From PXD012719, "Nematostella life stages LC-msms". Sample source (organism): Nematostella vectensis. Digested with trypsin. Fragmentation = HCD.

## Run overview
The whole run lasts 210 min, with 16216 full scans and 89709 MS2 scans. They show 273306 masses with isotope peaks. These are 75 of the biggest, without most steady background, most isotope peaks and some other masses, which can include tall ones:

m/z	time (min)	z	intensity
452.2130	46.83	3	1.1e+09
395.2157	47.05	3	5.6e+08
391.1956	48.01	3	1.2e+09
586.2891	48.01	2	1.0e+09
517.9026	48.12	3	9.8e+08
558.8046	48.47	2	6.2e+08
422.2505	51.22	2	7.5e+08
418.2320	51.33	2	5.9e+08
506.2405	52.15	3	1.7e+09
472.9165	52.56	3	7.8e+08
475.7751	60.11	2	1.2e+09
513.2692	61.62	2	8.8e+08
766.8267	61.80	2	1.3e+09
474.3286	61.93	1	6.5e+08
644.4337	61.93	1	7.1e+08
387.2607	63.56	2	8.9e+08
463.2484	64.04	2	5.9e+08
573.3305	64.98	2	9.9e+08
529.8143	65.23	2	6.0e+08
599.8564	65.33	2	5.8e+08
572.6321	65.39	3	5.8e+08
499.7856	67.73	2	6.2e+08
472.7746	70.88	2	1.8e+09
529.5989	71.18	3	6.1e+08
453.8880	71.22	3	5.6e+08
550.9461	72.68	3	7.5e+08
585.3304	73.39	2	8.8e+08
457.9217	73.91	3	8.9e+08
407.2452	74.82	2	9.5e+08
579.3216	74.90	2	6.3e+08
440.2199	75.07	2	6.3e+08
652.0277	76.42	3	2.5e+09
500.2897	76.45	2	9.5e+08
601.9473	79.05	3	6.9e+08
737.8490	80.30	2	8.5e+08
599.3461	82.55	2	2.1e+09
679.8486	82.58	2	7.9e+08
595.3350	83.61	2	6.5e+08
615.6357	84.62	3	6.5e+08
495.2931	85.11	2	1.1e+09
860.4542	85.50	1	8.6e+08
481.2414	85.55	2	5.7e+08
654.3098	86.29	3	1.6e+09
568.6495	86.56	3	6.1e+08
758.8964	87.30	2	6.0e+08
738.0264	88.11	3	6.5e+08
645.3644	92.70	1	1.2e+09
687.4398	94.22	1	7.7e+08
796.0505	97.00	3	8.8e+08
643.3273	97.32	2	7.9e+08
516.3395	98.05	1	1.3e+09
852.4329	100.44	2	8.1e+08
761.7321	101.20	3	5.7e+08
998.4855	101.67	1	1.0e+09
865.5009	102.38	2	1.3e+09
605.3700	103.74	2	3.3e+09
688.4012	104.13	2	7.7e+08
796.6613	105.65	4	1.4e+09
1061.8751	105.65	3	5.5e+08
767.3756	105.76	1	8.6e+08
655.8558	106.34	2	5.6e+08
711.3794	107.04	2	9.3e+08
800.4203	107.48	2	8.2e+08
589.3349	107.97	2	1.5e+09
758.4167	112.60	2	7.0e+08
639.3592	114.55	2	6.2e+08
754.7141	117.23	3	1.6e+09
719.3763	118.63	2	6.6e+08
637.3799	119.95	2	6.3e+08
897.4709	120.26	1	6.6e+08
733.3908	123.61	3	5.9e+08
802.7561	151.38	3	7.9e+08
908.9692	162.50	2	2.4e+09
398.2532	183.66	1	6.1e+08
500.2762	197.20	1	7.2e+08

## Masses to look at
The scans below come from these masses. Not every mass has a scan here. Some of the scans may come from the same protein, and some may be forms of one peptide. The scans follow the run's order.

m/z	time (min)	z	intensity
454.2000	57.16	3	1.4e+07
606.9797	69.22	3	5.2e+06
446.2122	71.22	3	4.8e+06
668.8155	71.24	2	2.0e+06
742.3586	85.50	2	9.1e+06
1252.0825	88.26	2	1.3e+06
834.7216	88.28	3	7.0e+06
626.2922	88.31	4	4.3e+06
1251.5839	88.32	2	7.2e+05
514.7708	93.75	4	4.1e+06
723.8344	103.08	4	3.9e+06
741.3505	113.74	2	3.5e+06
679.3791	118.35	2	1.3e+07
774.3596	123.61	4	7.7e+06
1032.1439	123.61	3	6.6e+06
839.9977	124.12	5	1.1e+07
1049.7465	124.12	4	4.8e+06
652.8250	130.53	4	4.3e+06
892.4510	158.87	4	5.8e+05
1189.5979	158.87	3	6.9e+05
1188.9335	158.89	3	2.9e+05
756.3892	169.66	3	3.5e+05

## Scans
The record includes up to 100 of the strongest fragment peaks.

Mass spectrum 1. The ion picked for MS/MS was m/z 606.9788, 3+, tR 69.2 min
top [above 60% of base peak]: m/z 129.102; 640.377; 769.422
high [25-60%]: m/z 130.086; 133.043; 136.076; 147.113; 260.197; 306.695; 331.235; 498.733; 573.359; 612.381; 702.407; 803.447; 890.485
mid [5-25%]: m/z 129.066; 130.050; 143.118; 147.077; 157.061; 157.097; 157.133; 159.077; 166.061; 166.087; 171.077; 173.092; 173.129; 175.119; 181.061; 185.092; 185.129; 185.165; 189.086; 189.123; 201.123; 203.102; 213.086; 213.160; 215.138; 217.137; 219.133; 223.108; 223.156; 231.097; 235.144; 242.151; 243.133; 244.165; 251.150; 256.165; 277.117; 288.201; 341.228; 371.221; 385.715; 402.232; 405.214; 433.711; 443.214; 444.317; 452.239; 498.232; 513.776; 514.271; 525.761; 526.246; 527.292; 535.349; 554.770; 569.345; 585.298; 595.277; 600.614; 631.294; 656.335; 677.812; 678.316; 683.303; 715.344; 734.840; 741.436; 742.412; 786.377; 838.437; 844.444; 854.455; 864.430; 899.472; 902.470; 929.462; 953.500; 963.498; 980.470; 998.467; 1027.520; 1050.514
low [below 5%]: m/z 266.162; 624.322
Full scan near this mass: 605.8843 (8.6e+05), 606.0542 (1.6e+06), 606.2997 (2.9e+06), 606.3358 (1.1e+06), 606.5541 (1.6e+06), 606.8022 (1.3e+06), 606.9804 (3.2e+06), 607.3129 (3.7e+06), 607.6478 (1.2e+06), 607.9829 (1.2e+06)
Identified fragments: 147.113: y1 +K, 260.197: y2 +I, 331.235: y3 +A, 444.317: y4 +I, 573.359: y5 +E, 702.407: y6 +E, 803.447: y7 +T, 402.232: y7^2, 890.485: y8 +S, 1050.514: y9 +C[Carbamidomethyl], 525.761: y9^2, 185.129: b2 +AL, 341.228: b3 +R, 527.292: b5 +EG, 640.377: b6 +L, 769.422: b7 +E, 929.462: b8 +C[Carbamidomethyl], 129.102: y1-H2O, 130.086: y1-NH3, 998.467: b9-H2O, 157.133: a2, 612.381: a6, 171.077: internal-ST-H2O, 189.086: internal-ST, 203.102: internal-TE-CO, 213.086: internal-TE-H2O, 215.138: internal-LE-CO, 231.097: internal-TE, 243.133: internal-LE, 443.214: internal-EEIA, 133.043: imm C(cam)
Proposed peptide: ALREGLEC[Carbamidomethyl]STEEIAIK
Chance of being right: 0.99
Protein: Eukaryotic translation initiation factor 2 subunit 1 (NEMVEDRAFT_v1g185797, A7S534)

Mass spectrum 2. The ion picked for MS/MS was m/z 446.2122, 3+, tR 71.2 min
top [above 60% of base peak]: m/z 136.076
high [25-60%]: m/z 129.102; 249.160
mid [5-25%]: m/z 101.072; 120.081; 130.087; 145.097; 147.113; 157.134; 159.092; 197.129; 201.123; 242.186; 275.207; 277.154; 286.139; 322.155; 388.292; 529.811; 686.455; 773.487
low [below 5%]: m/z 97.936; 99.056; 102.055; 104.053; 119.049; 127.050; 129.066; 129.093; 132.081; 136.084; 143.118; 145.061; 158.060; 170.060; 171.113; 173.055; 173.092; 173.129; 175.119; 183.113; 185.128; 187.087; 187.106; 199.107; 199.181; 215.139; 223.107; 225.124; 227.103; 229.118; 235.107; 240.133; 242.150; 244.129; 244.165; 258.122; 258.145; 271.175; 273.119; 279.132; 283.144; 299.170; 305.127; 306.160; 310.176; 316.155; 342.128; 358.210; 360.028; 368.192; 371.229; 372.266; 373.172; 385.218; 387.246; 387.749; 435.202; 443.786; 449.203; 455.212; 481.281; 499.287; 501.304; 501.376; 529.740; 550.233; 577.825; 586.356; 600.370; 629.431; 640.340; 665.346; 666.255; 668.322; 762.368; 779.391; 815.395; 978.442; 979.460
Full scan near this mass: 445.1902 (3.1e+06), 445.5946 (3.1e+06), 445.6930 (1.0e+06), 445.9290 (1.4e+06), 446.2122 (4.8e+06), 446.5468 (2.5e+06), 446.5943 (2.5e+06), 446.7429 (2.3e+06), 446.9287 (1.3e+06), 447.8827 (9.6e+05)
Identified fragments: 147.113: y1 +K, 310.176: y2 +Y, 277.154: y4^2 +DK, 668.322: y5 +D, 815.395: y6 +F, 978.442: y7 +Y, 173.092: b2 +TA, 129.102: y1-H2O, 130.087: y1-NH3, 145.097: a2, 120.081: imm F, 136.076: imm Y, 159.092: imm W
Proposed peptide: TAWYFDDKYK
Chance of being right: 0.99
Protein: Eukaryotic translation initiation factor 2 subunit 1 (NEMVEDRAFT_v1g185797, A7S534)

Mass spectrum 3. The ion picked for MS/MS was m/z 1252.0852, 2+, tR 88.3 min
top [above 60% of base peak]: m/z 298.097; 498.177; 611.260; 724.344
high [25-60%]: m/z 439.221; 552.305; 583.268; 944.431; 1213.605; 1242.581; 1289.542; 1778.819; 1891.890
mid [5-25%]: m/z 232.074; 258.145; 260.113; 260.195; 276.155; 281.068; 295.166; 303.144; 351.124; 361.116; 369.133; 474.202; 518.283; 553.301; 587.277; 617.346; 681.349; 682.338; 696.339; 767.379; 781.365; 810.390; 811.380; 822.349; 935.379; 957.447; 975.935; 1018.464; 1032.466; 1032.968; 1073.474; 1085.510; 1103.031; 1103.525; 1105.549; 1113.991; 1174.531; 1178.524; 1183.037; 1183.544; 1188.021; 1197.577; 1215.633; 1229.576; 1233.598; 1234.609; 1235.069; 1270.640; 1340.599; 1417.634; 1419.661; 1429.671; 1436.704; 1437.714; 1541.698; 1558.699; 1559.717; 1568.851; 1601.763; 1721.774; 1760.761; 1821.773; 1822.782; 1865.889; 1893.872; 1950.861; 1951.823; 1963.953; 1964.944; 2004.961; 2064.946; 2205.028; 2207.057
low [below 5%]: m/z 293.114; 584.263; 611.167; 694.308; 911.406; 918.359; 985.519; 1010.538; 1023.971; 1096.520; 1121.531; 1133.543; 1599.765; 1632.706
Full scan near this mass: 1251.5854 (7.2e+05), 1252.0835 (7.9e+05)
Identified fragments: 276.155: y2 +EK, 439.221: y3 +Y, 552.305: y4 +L, 681.349: y5 +E, 810.390: y6 +E, 957.447: y7 +F, 1085.510: y8 +Q, 1213.605: y9 +K, 1429.671: y11 +TD, 1558.699: y12 +E, 1721.774: y13 +Y, 1778.819: y14 +G, 1891.890: y15 +L, 2004.961: y16 +I, 2205.028: y18 +AE, 1103.031: y18^2, 1183.037: y19^2 +C[Carbamidomethyl], 298.097: b2 +HC[Carbamidomethyl], 369.133: b3 +A, 498.177: b4 +E, 611.260: b5 +I, 724.344: b6 +L, 781.365: b7 +G, 944.431: b8 +Y, 1073.474: b9 +E, 1174.531: b10 +T, 1289.542: b11 +D, 1417.634: b12 +K, 911.406: b15^2 +QFE, 1950.861: b16 +E, 975.935: b16^2, 1032.466: b17^2 +L, 1113.991: b18^2 +Y, 1178.524: b19^2 +E, 258.145: y2-H2O, 1541.698: y12-NH3, 351.124: b3-H2O, 1023.971: b17-NH3^2, 583.268: a5, 1242.581: precursor-H2O^2, 232.074: internal-C[Carbamidomethyl]A, 293.114: internal-YE, 361.116: internal-C[Carbamidomethyl]AE, 474.202: internal-C[Carbamidomethyl]AEI, 1032.968: b17^2 iso1, 1103.525: y18^2 iso1, 1183.544: y19^2 iso1
Proposed peptide: HC[Carbamidomethyl]AEILGYETDKQFEELYEK selected as M+1
Chance of being right: 0.99
Protein: Eukaryotic translation initiation factor 2 subunit 1 (NEMVEDRAFT_v1g185797, A7S534)

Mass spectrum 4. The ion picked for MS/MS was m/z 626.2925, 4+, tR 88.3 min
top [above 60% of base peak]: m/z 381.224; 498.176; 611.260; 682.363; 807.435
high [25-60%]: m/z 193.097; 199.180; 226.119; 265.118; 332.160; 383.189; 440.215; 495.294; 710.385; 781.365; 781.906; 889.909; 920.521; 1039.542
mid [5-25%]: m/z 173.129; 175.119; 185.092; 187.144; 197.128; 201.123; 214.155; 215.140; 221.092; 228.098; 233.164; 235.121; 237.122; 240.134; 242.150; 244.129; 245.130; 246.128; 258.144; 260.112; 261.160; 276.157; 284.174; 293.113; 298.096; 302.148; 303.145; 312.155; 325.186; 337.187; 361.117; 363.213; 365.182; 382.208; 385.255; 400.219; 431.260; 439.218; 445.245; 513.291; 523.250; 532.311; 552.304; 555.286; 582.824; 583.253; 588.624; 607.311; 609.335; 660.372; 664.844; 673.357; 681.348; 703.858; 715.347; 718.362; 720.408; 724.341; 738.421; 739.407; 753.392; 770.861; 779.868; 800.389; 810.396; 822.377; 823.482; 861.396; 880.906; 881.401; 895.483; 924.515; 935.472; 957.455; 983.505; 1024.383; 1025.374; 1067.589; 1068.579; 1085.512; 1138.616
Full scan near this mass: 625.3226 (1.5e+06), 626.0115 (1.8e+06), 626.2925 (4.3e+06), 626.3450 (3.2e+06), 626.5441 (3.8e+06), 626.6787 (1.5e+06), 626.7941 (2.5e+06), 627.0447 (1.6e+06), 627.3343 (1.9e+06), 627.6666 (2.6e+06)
Identified fragments: 276.157: y2 +EK, 439.218: y3 +Y, 552.304: y4 +L, 681.348: y5 +E, 810.396: y6 +E, 957.455: y7 +F, 1085.512: y8 +Q, 607.311: y9^2 +K, 715.347: y11^2 +TD, 779.868: y12^2 +E, 861.396: y13^2 +Y, 889.909: y14^2 +G, 298.096: b2 +HC[Carbamidomethyl], 498.176: b4 +AE, 611.260: b5 +I, 724.341: b6 +L, 781.365: b7 +G, 258.144: y2-H2O, 770.861: y12-H2O^2, 880.906: y14-H2O^2, 881.401: y14-NH3^2, 361.117: internal-C[Carbamidomethyl]AE
Proposed peptide: HC[Carbamidomethyl]AEILGYETDKQFEELYEK
Chance of being right: 0.99
Protein: Eukaryotic translation initiation factor 2 subunit 1 (NEMVEDRAFT_v1g185797, A7S534)

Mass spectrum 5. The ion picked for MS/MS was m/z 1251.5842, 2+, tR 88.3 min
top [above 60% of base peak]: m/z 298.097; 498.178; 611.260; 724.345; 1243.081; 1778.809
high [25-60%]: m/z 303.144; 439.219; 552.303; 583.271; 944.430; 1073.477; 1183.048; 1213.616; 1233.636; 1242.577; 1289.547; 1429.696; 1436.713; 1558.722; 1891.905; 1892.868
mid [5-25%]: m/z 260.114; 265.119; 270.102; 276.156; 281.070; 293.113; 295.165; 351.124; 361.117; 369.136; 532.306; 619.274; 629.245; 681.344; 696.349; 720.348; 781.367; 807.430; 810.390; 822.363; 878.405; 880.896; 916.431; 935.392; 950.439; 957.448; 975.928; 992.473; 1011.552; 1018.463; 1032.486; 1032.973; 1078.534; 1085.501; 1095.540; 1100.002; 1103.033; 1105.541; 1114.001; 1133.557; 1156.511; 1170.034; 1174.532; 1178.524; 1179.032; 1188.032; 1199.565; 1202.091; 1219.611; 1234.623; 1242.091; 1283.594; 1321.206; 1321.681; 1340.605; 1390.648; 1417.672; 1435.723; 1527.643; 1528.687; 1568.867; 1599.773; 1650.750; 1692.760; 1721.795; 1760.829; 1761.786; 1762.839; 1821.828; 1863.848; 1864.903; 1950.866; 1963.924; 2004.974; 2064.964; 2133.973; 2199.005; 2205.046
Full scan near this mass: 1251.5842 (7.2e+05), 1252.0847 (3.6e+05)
The same neutral mass as scan 4, at another charge and at about the same time. Shared peaks include scan 4's b7, y2, y3, y4, y5, y6, y7 and y8.
Identified fragments: 276.156: y2 +EK, 439.219: y3 +Y, 552.303: y4 +L, 681.344: y5 +E, 810.390: y6 +E, 957.448: y7 +F, 1085.501: y8 +Q, 1213.616: y9 +K, 1429.696: y11 +TD, 1558.722: y12 +E, 1721.795: y13 +Y, 1778.809: y14 +G, 1891.905: y15 +L, 2004.974: y16 +I, 2205.046: y18 +AE, 1103.033: y18^2, 1183.048: y19^2 +C[Carbamidomethyl], 298.097: b2 +HC[Carbamidomethyl], 369.136: b3 +A, 498.178: b4 +E, 611.260: b5 +I, 724.345: b6 +L, 781.367: b7 +G, 944.430: b8 +Y, 1073.477: b9 +E, 1174.532: b10 +T, 1289.547: b11 +D, 1692.760: b14 +KQF, 1821.828: b15 +E, 1950.866: b16 +E, 975.928: b16^2, 1032.486: b17^2 +L, 1114.001: b18^2 +Y, 1178.524: b19^2 +E, 1760.829: y14-H2O, 1761.786: y14-NH3, 880.896: y14-H2O^2, 351.124: b3-H2O, 1156.511: b10-H2O, 1528.687: b13-NH3, 1170.034: b19-NH3^2, 270.102: a2, 696.349: a6, 916.431: a8, 1242.577: precursor-H2O^2, 1243.081: precursor-NH3^2, 265.119: internal-YE-CO, 293.113: internal-YE, 361.117: internal-C[Carbamidomethyl]AE, 1179.032: b19^2 iso1
Proposed peptide: HC[Carbamidomethyl]AEILGYETDKQFEELYEK
Chance of being right: 0.99
Protein: Eukaryotic translation initiation factor 2 subunit 1 (NEMVEDRAFT_v1g185797, A7S534)

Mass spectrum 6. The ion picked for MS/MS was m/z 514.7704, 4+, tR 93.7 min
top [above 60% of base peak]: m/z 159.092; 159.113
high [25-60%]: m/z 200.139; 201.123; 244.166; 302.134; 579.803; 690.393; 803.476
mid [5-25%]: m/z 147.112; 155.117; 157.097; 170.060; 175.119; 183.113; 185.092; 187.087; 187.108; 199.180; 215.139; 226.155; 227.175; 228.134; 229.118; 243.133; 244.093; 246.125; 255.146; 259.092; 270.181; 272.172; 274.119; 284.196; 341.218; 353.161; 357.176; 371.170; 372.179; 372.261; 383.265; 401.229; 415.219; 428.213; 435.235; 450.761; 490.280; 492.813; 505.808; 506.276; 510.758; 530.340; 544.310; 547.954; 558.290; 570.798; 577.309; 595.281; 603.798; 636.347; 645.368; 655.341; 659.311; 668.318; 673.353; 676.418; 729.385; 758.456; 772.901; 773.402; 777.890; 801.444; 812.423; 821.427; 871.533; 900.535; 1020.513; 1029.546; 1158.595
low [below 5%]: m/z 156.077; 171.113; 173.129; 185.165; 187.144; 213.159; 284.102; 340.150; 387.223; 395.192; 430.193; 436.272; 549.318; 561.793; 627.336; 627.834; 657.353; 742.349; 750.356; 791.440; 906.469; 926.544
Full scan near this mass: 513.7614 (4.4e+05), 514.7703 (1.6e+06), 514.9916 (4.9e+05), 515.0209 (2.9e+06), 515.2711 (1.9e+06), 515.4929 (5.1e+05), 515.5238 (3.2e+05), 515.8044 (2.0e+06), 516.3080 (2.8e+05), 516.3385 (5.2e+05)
Identified fragments: 147.112: y1 +K, 244.166: y2 +P, 372.261: y3 +K, 544.310: y5 +GD, 673.353: y6 +E, 801.444: y7 +K, 401.229: y7^2, 450.761: y8^2 +V, 1158.595: y10 +EE, 579.803: y10^2, 636.347: y11^2 +L, 729.385: y12^2 +W, 772.901: y13^2 +S, 821.427: y14^2 +P, 547.954: y14^3, 187.108: b2 +SV, 302.134: b3 +D, 415.219: b4 +L, 226.155: y2-H2O, 655.341: y6-H2O, 506.276: y9-H2O^2, 570.798: y10-H2O^2, 627.336: y11-H2O^2, 627.834: y11-NH3^2, 812.423: y14-H2O^2, 159.113: a2, 387.223: a4, 157.097: internal-PS-CO, 185.092: internal-PS, 201.123: internal-DL-CO, 215.139: internal-LE-CO, 229.118: internal-DL, 243.133: internal-LE, 246.125: internal-SW-CO, 259.092: internal-EE, 274.119: internal-SW, 353.161: internal-PSW-H2O, 371.170: internal-PSW, 372.179: internal-LEE, 430.193: internal-KEGD, 159.092: imm W, 773.402: y13^2 iso1
Proposed peptide: SVDLPSWLEEVKEGDKPK
Chance of being right: 0.99
Protein: Uncharacterized protein (NEMVEDRAFT_v1g206711, A7S4J9)

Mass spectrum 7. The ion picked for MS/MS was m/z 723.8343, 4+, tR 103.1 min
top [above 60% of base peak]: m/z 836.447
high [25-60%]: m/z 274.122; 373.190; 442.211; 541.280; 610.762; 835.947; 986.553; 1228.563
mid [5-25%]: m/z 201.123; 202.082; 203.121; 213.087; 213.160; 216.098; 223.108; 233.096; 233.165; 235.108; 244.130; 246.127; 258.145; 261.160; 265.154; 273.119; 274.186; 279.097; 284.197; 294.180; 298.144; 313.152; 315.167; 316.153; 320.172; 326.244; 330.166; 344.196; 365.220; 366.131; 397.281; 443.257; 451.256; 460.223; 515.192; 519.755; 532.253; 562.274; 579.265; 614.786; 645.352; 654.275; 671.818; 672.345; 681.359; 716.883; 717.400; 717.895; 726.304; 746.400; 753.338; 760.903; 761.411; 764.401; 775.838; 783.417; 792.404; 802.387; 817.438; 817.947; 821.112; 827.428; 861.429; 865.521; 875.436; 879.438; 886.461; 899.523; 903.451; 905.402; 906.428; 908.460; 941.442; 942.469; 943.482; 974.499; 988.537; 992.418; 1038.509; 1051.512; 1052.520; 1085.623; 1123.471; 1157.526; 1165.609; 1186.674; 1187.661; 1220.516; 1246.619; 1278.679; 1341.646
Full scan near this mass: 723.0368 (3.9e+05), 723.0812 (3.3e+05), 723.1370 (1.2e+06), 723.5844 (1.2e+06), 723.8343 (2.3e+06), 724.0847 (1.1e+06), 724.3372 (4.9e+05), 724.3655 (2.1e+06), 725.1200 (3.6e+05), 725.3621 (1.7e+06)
Identified fragments: 294.180: y2 +FK, 365.220: y3 +A, 905.402: y7, 992.418: y8 +S, 1123.471: y9 +M, 1220.516: y10 +P, 610.762: y10^2, 654.275: y11^2 +S, 726.304: y13^2 +GS, 775.838: y14^2 +V, 320.172: b2 +YR, 532.253: b4 +PD, 792.404: b6 +LF, 879.438: b7 +S, 1157.526: b9 +YD, 579.265: b9^2, 1228.563: b10 +A, 614.786: b10^2, 1341.646: b11 +L, 861.429: b7-H2O, 941.442: b17-H2O^2, 244.130: internal-VGS, 284.197: internal-ALV, 366.131: internal-SYD
Proposed peptide: YRPDLFSYDALVGSSPMSNC[Carbamidomethyl]EHAFK selected as M+1
Chance of being right: 0.99
Protein: Calponin-homology (CH) domain-containing protein (NEMVEDRAFT_v1g105300, A7S5D1)

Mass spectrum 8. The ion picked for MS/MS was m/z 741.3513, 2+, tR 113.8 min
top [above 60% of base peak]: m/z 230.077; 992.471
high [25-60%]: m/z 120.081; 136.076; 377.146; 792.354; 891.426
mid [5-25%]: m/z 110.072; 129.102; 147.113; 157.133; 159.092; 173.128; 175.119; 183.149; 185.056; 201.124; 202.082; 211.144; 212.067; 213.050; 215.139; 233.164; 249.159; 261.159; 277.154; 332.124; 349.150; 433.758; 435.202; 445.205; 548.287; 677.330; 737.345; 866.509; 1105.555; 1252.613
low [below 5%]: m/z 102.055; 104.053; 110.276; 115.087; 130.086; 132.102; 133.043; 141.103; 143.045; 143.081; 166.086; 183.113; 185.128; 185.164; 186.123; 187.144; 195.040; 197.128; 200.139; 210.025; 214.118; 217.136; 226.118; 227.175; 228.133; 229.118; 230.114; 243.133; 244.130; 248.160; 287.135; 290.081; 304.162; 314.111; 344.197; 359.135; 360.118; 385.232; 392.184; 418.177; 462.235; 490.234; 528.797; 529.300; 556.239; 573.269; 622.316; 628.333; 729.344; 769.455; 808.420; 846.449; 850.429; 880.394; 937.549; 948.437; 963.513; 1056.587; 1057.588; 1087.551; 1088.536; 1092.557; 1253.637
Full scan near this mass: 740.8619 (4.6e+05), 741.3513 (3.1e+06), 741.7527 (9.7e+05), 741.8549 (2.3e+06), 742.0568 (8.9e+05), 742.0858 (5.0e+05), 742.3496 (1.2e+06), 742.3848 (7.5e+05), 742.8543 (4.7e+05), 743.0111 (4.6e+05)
Identified fragments: 175.119: y1 +R, 304.162: y2 +E, 435.202: y3 +M, 548.287: y4 +I, 677.330: y5 +E, 792.354: y6 +D, 891.426: y7 +V, 992.471: y8 +T, 1105.555: y9 +L, 1252.613: y10 +F, 230.077: b2 +DN, 377.146: b3 +F, 490.234: b4 +L, 287.135: y2-NH3, 418.177: y3-NH3, 1087.551: y9-H2O, 1088.536: y9-NH3, 212.067: b2-H2O, 213.050: b2-NH3, 359.135: b3-H2O, 360.118: b3-NH3, 573.269: b5-H2O, 202.082: a2, 349.150: a3, 462.235: a4, 173.128: internal-TV-CO, 183.113: internal-TV-H2O, 187.144: internal-LT-CO, 197.128: internal-LT-H2O, 201.124: internal-TV, 215.139: internal-LT, 233.164: internal-FL-CO, 243.133: internal-EI, 261.159: internal-FL, 102.055: imm E, 104.053: imm M, 120.081: imm F
Proposed peptide: DNFLTVDEIMER
Chance of being right: 0.99
Protein: Reticulocalbin-3 (NEMVEDRAFT_v1g138173, A7SYP9)

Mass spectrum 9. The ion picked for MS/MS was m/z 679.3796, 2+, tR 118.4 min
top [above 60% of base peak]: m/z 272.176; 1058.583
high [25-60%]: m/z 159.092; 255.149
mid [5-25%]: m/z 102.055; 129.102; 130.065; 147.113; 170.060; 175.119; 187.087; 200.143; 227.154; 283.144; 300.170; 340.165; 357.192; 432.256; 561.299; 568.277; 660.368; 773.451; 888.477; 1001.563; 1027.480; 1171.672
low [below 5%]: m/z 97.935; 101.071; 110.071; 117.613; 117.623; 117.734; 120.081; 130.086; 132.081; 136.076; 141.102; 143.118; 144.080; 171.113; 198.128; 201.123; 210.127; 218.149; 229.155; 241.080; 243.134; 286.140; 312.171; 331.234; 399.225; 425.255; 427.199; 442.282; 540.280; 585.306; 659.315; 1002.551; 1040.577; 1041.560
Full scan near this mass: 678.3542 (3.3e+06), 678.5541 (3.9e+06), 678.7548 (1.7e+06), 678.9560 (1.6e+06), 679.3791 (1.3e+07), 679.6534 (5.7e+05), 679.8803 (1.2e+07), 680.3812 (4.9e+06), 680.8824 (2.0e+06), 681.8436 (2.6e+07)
Identified fragments: 175.119: y1 +R, 432.256: y4 +GTV, 561.299: y5 +E, 660.368: y6 +V, 773.451: y7 +L, 888.477: y8 +D, 1001.563: y9 +L, 1058.583: y10 +G, 1171.672: y11 +I, 300.170: b2 +WI, 357.192: b3 +G, 585.306: b5 +LD, 1040.577: y10-H2O, 1041.560: y10-NH3, 272.176: a2, 143.118: internal-IG-CO, 171.113: internal-IG, 201.123: internal-TV, 286.140: internal-GLD, 399.225: internal-IGLD, 102.055: imm E, 159.092: imm W
Proposed peptide: WIGLDLVEGTVR
Chance of being right: 0.99
Protein: T-complex protein 1 subunit alpha (NEMVEDRAFT_v1g109595, A7S924)

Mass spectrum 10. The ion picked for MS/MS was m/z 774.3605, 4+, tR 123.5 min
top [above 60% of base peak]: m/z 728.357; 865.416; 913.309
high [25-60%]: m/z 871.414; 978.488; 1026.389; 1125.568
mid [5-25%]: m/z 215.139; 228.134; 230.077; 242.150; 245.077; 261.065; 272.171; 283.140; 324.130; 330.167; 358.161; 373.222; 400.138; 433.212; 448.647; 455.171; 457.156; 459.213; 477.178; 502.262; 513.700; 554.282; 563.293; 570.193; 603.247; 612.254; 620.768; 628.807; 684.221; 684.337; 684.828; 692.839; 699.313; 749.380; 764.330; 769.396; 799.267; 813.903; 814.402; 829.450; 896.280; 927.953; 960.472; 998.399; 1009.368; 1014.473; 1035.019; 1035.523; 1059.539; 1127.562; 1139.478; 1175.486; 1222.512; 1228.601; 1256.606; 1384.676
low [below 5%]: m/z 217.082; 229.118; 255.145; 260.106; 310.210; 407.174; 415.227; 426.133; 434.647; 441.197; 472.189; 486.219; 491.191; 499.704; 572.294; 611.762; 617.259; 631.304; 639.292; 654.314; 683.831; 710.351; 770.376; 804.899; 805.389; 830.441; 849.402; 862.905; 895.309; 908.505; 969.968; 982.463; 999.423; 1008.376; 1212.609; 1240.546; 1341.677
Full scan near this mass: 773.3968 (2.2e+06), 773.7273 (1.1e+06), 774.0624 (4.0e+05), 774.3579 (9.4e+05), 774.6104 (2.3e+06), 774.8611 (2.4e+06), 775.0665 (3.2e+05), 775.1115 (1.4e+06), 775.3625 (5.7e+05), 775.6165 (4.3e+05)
Identified fragments: 272.171: y2 +PR, 373.222: y3 +T, 502.262: y4 +E, 631.304: y5 +E, 728.357: y6 +P, 865.416: y7 +H, 433.212: y7^2, 1125.568: y9 +FI, 563.293: y9^2, 1256.606: y10 +M, 628.807: y10^2, 1384.676: y11 +Q, 692.839: y11^2, 749.380: y12^2 +L, 813.903: y13^2 +E, 871.414: y14^2 +D, 927.953: y15^2 +I, 1035.019: y17^2 +LT, 324.130: b3 +HAD, 455.171: b4 +M, 570.193: b5 +D, 799.267: b7 +ND, 400.138: b7^2, 913.309: b8 +N, 457.156: b8^2, 1026.389: b9 +L, 513.700: b9^2, 1139.478: b10 +L, 620.768: b11^2 +T, 255.145: y2-NH3, 710.351: y6-H2O, 554.282: y9-H2O^2, 683.831: y11-H2O^2, 804.899: y13-H2O^2, 805.389: y13-NH3^2, 862.905: y14-NH3^2, 969.968: y16-NH3^2, 895.309: b8-H2O, 896.280: b8-NH3, 448.647: b8-NH3^2, 1008.376: b9-H2O, 1009.368: b9-NH3, 1222.512: b11-H2O, 611.762: b11-H2O^2, 612.254: b11-NH3^2, 998.399: a9, 215.139: internal-LT, 217.082: internal-DE-CO, 228.134: internal-NL, 229.118: internal-ID, 230.077: internal-DN, 242.150: internal-LQ, 245.077: internal-DE, 260.106: internal-QM, 330.167: internal-TID, 358.161: internal-IDE, 407.174: internal-QMF, 486.219: internal-DELQ, 814.402: y13^2 iso1, 1035.523: y17^2 iso1
Proposed peptide: HADMDNDNLLTIDELQMFIHPEETPR
Chance of being right: 0.99
Protein: Reticulocalbin-3 (NEMVEDRAFT_v1g138173, A7SYP9)

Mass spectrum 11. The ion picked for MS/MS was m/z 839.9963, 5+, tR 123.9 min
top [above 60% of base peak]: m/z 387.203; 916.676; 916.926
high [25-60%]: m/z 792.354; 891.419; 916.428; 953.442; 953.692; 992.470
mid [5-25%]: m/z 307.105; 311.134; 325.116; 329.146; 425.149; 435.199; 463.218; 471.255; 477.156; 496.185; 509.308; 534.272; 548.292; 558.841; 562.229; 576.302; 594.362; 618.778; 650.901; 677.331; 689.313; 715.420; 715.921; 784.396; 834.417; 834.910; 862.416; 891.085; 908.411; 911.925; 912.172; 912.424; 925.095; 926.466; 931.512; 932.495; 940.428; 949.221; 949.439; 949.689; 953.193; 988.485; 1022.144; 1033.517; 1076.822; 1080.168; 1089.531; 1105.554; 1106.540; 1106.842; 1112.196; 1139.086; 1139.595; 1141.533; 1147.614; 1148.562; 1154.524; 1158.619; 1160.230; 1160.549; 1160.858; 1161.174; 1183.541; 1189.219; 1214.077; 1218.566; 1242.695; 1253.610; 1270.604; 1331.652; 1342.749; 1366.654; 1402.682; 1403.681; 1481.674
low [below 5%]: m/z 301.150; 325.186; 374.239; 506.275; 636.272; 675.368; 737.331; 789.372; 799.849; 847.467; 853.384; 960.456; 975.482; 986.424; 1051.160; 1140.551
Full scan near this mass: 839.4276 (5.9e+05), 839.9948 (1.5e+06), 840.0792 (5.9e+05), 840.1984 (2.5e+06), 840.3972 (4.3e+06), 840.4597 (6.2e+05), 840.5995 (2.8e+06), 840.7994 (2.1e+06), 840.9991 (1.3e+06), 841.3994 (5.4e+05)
Relative to scan 8, the neutral mass is about 2714.26 Da heavier. The peaks in common include scan 8's y3, y4, y5, y6, y7, y8 and y9.
Identified fragments: 435.199: y3 +MER, 548.292: y4 +I, 677.331: y5 +E, 792.354: y6 +D, 891.419: y7 +V, 992.470: y8 +T, 1105.554: y9 +L, 1366.654: y11 +NF, 1481.674: y12 +D, 926.466: y15^2 +KNK, 1033.517: y17^2 +VD, 1148.562: y19^2 +TE, 1214.077: y20^2 +M, 1270.604: y21^2 +L, 1403.681: y23^2 +EH, 1112.196: y29^3, 1160.230: y31^3 +GS, 1189.219: y32^3 +S, 387.203: b3 +SWI, 534.272: b4 +F, 862.416: b8, 975.482: y16-NH3^2, 1089.531: y18-NH3^2, 506.275: a4, 834.417: a8, 329.146: internal-PSGS
Proposed peptide: SWIFPSGSPSSGEAEHLMTEVDKNKDNFLTVDEIMER
Chance of being right: 0.99
Protein: Reticulocalbin-3 (NEMVEDRAFT_v1g138173, A7SYP9)

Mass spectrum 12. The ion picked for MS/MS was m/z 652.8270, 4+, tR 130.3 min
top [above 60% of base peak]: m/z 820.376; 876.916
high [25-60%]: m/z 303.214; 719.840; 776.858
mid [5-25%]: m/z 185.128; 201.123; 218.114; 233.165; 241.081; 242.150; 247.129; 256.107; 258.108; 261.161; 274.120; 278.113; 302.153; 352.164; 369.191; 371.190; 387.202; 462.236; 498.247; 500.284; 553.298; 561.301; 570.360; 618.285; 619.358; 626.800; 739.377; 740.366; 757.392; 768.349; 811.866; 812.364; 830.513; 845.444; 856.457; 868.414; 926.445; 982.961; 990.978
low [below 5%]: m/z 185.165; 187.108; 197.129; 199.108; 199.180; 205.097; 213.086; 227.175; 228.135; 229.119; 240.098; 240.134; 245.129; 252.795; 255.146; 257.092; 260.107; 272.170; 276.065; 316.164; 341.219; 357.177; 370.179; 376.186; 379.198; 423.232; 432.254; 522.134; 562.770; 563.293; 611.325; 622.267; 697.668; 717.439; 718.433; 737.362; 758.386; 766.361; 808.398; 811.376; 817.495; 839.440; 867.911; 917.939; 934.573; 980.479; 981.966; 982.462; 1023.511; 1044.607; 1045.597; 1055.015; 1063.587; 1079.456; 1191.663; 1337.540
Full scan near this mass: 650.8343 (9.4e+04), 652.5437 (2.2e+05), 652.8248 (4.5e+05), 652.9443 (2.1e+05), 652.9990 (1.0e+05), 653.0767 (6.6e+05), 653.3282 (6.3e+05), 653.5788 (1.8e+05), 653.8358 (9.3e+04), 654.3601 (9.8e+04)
Identified fragments: 303.214: y2 +KR, 432.254: y3 +E, 561.301: y4 +E, 498.247: y7^2 +YRD, 562.770: y8^2 +E, 626.800: y9^2 +Q, 719.840: y10^2 +W, 776.858: y11^2 +N, 820.376: y12^2 +S, 876.916: y13^2 +L, 926.445: y14^2 +V, 990.978: y15^2 +E, 1055.015: y16^2 +Q, 274.120: b2 +WS, 387.202: b3 +I, 500.284: b4 +L, 757.392: b6 +QE, 856.457: b7 +V, 618.285: y9-NH3^2, 768.349: y11-NH3^2, 811.376: y12-H2O^2, 811.866: y12-NH3^2, 867.911: y13-H2O^2, 868.414: y13-NH3^2, 917.939: y14-NH3^2, 981.966: y15-H2O^2, 982.462: y15-NH3^2, 256.107: b2-H2O, 369.191: b3-H2O, 611.325: b5-NH3, 739.377: b6-H2O, 740.366: b6-NH3, 839.440: b7-NH3, 199.180: internal-IL-CO, 201.123: internal-SI, 227.175: internal-IL, 229.119: internal-EV, 240.098: internal-QE-H2O, 242.150: internal-LQ, 258.108: internal-QE, 357.177: internal-QEV, 371.190: internal-LQE, 812.364: y12-NH3^2 iso1, 982.961: y15-NH3^2 iso1
Proposed peptide: WSILQEVLSNWQEYRDEEKR
Chance of being right: 0.99
Protein: Calponin-homology (CH) domain-containing protein (NEMVEDRAFT_v1g105300, A7S5D1)

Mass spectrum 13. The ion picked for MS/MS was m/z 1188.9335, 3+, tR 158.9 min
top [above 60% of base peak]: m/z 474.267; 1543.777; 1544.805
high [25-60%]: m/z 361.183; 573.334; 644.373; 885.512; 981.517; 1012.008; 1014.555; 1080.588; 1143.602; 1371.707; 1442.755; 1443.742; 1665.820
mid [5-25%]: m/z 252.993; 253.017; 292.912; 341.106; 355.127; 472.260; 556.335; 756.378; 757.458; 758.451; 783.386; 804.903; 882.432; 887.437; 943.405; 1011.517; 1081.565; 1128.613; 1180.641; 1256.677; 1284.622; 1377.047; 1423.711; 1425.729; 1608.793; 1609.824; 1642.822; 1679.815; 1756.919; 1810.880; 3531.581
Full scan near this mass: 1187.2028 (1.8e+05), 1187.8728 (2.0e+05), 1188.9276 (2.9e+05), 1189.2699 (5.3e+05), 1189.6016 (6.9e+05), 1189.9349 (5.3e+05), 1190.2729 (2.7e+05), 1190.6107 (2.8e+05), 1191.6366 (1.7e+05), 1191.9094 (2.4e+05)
Identified fragments: 361.183: y3 +GER, 474.267: y4 +L, 573.334: y5 +V, 644.373: y6 +A, 757.458: y7 +L, 885.512: y8 +Q, 1014.555: y9 +E, 1143.602: y10 +E, 1256.677: y11 +L, 1371.707: y12 +D, 1442.755: y13 +A, 1543.777: y14 +T, 1756.919: y16 +NV, 783.386: b7, 981.517: b9 +VV, 1080.588: b10 +V, 1423.711: b13 +VED, 1608.793: b15 +NA, 804.903: b15^2, 1679.815: b16 +A, 1011.517: b19^2 +ENV, 1425.729: y13-NH3
Proposed peptide: VNSLTHMVVVVEDNAAENVTADLEEQLAVLGER
Chance of being right: 0.99
Protein: Calponin-homology (CH) domain-containing protein (NEMVEDRAFT_v1g105300, A7S5D1)

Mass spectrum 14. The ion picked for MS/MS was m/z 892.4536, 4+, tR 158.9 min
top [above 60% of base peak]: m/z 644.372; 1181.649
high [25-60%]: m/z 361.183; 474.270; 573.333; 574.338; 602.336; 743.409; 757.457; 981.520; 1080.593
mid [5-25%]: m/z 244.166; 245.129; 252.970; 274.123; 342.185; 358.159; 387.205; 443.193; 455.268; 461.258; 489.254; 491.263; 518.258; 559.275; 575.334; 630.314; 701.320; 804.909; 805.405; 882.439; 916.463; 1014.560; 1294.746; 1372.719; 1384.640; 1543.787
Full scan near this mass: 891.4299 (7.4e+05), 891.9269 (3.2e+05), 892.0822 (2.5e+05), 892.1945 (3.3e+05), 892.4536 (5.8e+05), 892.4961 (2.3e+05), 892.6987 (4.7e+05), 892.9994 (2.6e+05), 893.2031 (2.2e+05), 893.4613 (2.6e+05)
Identified fragments: 361.183: y3 +GER, 474.270: y4 +L, 573.333: y5 +V, 644.372: y6 +A, 757.457: y7 +L, 1014.560: y9 +EQ, 1543.787: y14, 882.439: b8, 981.520: b9 +V, 491.263: b9^2, 1080.593: b10 +V, 804.909: b15^2, 358.159: internal-DLE, 574.338: y5 iso1, 805.405: b15^2 iso1
Proposed peptide: VNSLTHMVVVVEDNAAENVTADLEEQLAVLGER selected as M+2
Chance of being right: 0.85
Protein: Calponin-homology (CH) domain-containing protein (NEMVEDRAFT_v1g105300, A7S5D1)

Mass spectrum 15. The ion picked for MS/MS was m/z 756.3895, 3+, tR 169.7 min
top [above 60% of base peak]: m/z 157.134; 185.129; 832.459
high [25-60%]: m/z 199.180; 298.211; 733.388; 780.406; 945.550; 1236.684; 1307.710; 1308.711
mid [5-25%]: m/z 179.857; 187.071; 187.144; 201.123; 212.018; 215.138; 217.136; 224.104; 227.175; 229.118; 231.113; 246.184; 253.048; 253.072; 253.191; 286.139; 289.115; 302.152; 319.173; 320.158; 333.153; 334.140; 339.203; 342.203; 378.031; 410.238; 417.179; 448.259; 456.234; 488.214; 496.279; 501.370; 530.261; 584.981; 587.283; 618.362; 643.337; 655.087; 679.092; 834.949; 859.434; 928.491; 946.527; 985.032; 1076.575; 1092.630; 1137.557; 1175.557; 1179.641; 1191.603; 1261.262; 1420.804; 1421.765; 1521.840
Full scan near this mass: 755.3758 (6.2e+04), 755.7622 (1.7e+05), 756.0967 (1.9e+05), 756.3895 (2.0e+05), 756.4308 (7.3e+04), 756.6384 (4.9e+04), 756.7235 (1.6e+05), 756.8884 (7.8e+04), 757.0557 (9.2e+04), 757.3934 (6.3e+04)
Identified fragments: 246.184: y2 +VK, 448.259: y4 +MA, 618.362: y6 +AV, 733.388: y7 +D, 832.459: y8 +V, 945.550: y9 +I, 1076.575: y10 +M, 227.175: b2 +LI, 859.434: b8, 1191.603: b11 +FAN, 199.180: a2, 286.139: internal-VDA, 302.152: internal-AVM, 333.153: internal-FAN, 417.179: internal-DAVM
Proposed peptide: LIGQQGDFFANMIVDAVMAVK
Chance of being right: 0.90
Protein: T-complex protein 1 subunit alpha (NEMVEDRAFT_v1g109595, A7S924)
Probable co-eluting peptide: AILLDAFTIAGSDEVTFILKK, 3+, precursor 755.76. Ions: 185.129: b2, 298.211: b3, 1092.630: y9, 1236.684: y11, 1420.804: y13

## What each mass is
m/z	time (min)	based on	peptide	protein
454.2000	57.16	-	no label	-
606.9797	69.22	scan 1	ALREGLEC[Carbamidomethyl]STEEIAIK	Eukaryotic translation initiation factor 2 subunit 1 (A7S534)
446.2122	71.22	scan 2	TAWYFDDKYK	Eukaryotic translation initiation factor 2 subunit 1 (A7S534)
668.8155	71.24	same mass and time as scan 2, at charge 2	TAWYFDDKYK	Eukaryotic translation initiation factor 2 subunit 1 (A7S534)
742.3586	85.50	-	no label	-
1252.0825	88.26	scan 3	HC[Carbamidomethyl]AEILGYETDKQFEELYEK selected as M+1	Eukaryotic translation initiation factor 2 subunit 1 (A7S534)
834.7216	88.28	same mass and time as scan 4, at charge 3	HC[Carbamidomethyl]AEILGYETDKQFEELYEK	Eukaryotic translation initiation factor 2 subunit 1 (A7S534)
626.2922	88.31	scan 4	HC[Carbamidomethyl]AEILGYETDKQFEELYEK	Eukaryotic translation initiation factor 2 subunit 1 (A7S534)
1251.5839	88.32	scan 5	HC[Carbamidomethyl]AEILGYETDKQFEELYEK	Eukaryotic translation initiation factor 2 subunit 1 (A7S534)
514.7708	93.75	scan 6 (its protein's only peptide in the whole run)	SVDLPSWLEEVKEGDKPK	Uncharacterized protein (A7S4J9) (rests on one peptide)
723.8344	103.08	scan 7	YRPDLFSYDALVGSSPMSNC[Carbamidomethyl]EHAFK selected as M+1	Calponin-homology (CH) domain-containing protein (A7S5D1)
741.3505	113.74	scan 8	DNFLTVDEIMER	Reticulocalbin-3 (A7SYP9)
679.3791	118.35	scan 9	WIGLDLVEGTVR	T-complex protein 1 subunit alpha (A7S924)
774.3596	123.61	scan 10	HADMDNDNLLTIDELQMFIHPEETPR	Reticulocalbin-3 (A7SYP9)
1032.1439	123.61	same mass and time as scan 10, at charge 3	HADMDNDNLLTIDELQMFIHPEETPR	Reticulocalbin-3 (A7SYP9)
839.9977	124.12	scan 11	SWIFPSGSPSSGEAEHLMTEVDKNKDNFLTVDEIMER	Reticulocalbin-3 (A7SYP9)
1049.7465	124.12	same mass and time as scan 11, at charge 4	SWIFPSGSPSSGEAEHLMTEVDKNKDNFLTVDEIMER	Reticulocalbin-3 (A7SYP9)
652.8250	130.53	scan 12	WSILQEVLSNWQEYRDEEKR	Calponin-homology (CH) domain-containing protein (A7S5D1)
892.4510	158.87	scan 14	VNSLTHMVVVVEDNAAENVTADLEEQLAVLGER selected as M+2	Calponin-homology (CH) domain-containing protein (A7S5D1)
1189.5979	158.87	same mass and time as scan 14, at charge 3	VNSLTHMVVVVEDNAAENVTADLEEQLAVLGER selected as M+2	Calponin-homology (CH) domain-containing protein (A7S5D1)
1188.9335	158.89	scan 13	VNSLTHMVVVVEDNAAENVTADLEEQLAVLGER	Calponin-homology (CH) domain-containing protein (A7S5D1)
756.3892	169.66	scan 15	LIGQQGDFFANMIVDAVMAVK	T-complex protein 1 subunit alpha (A7S924)

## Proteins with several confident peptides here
- Scans 1, 2, 3, 4 and 5: 3 peptides of Eukaryotic translation initiation factor 2 subunit 1 (NEMVEDRAFT_v1g185797, A7S534). These scans cover residues 112-141 and 208-223 of its 313 residues.
- Scans 7, 12, 13 and 14: 3 peptides of Calponin-homology (CH) domain-containing protein (NEMVEDRAFT_v1g105300, A7S5D1). These scans cover residues 166-190, 448-480 and 492-511 of its 549 residues.
- Scans 8, 10 and 11: 3 peptides of Reticulocalbin-3 (NEMVEDRAFT_v1g138173, A7SYP9). These scans cover residues 118-143 and 213-249 of its 269 residues.
- Scans 9 and 15: 2 peptides of T-complex protein 1 subunit alpha (NEMVEDRAFT_v1g109595, A7S924). These scans cover residues 110-130 and 435-446 of its 504 residues.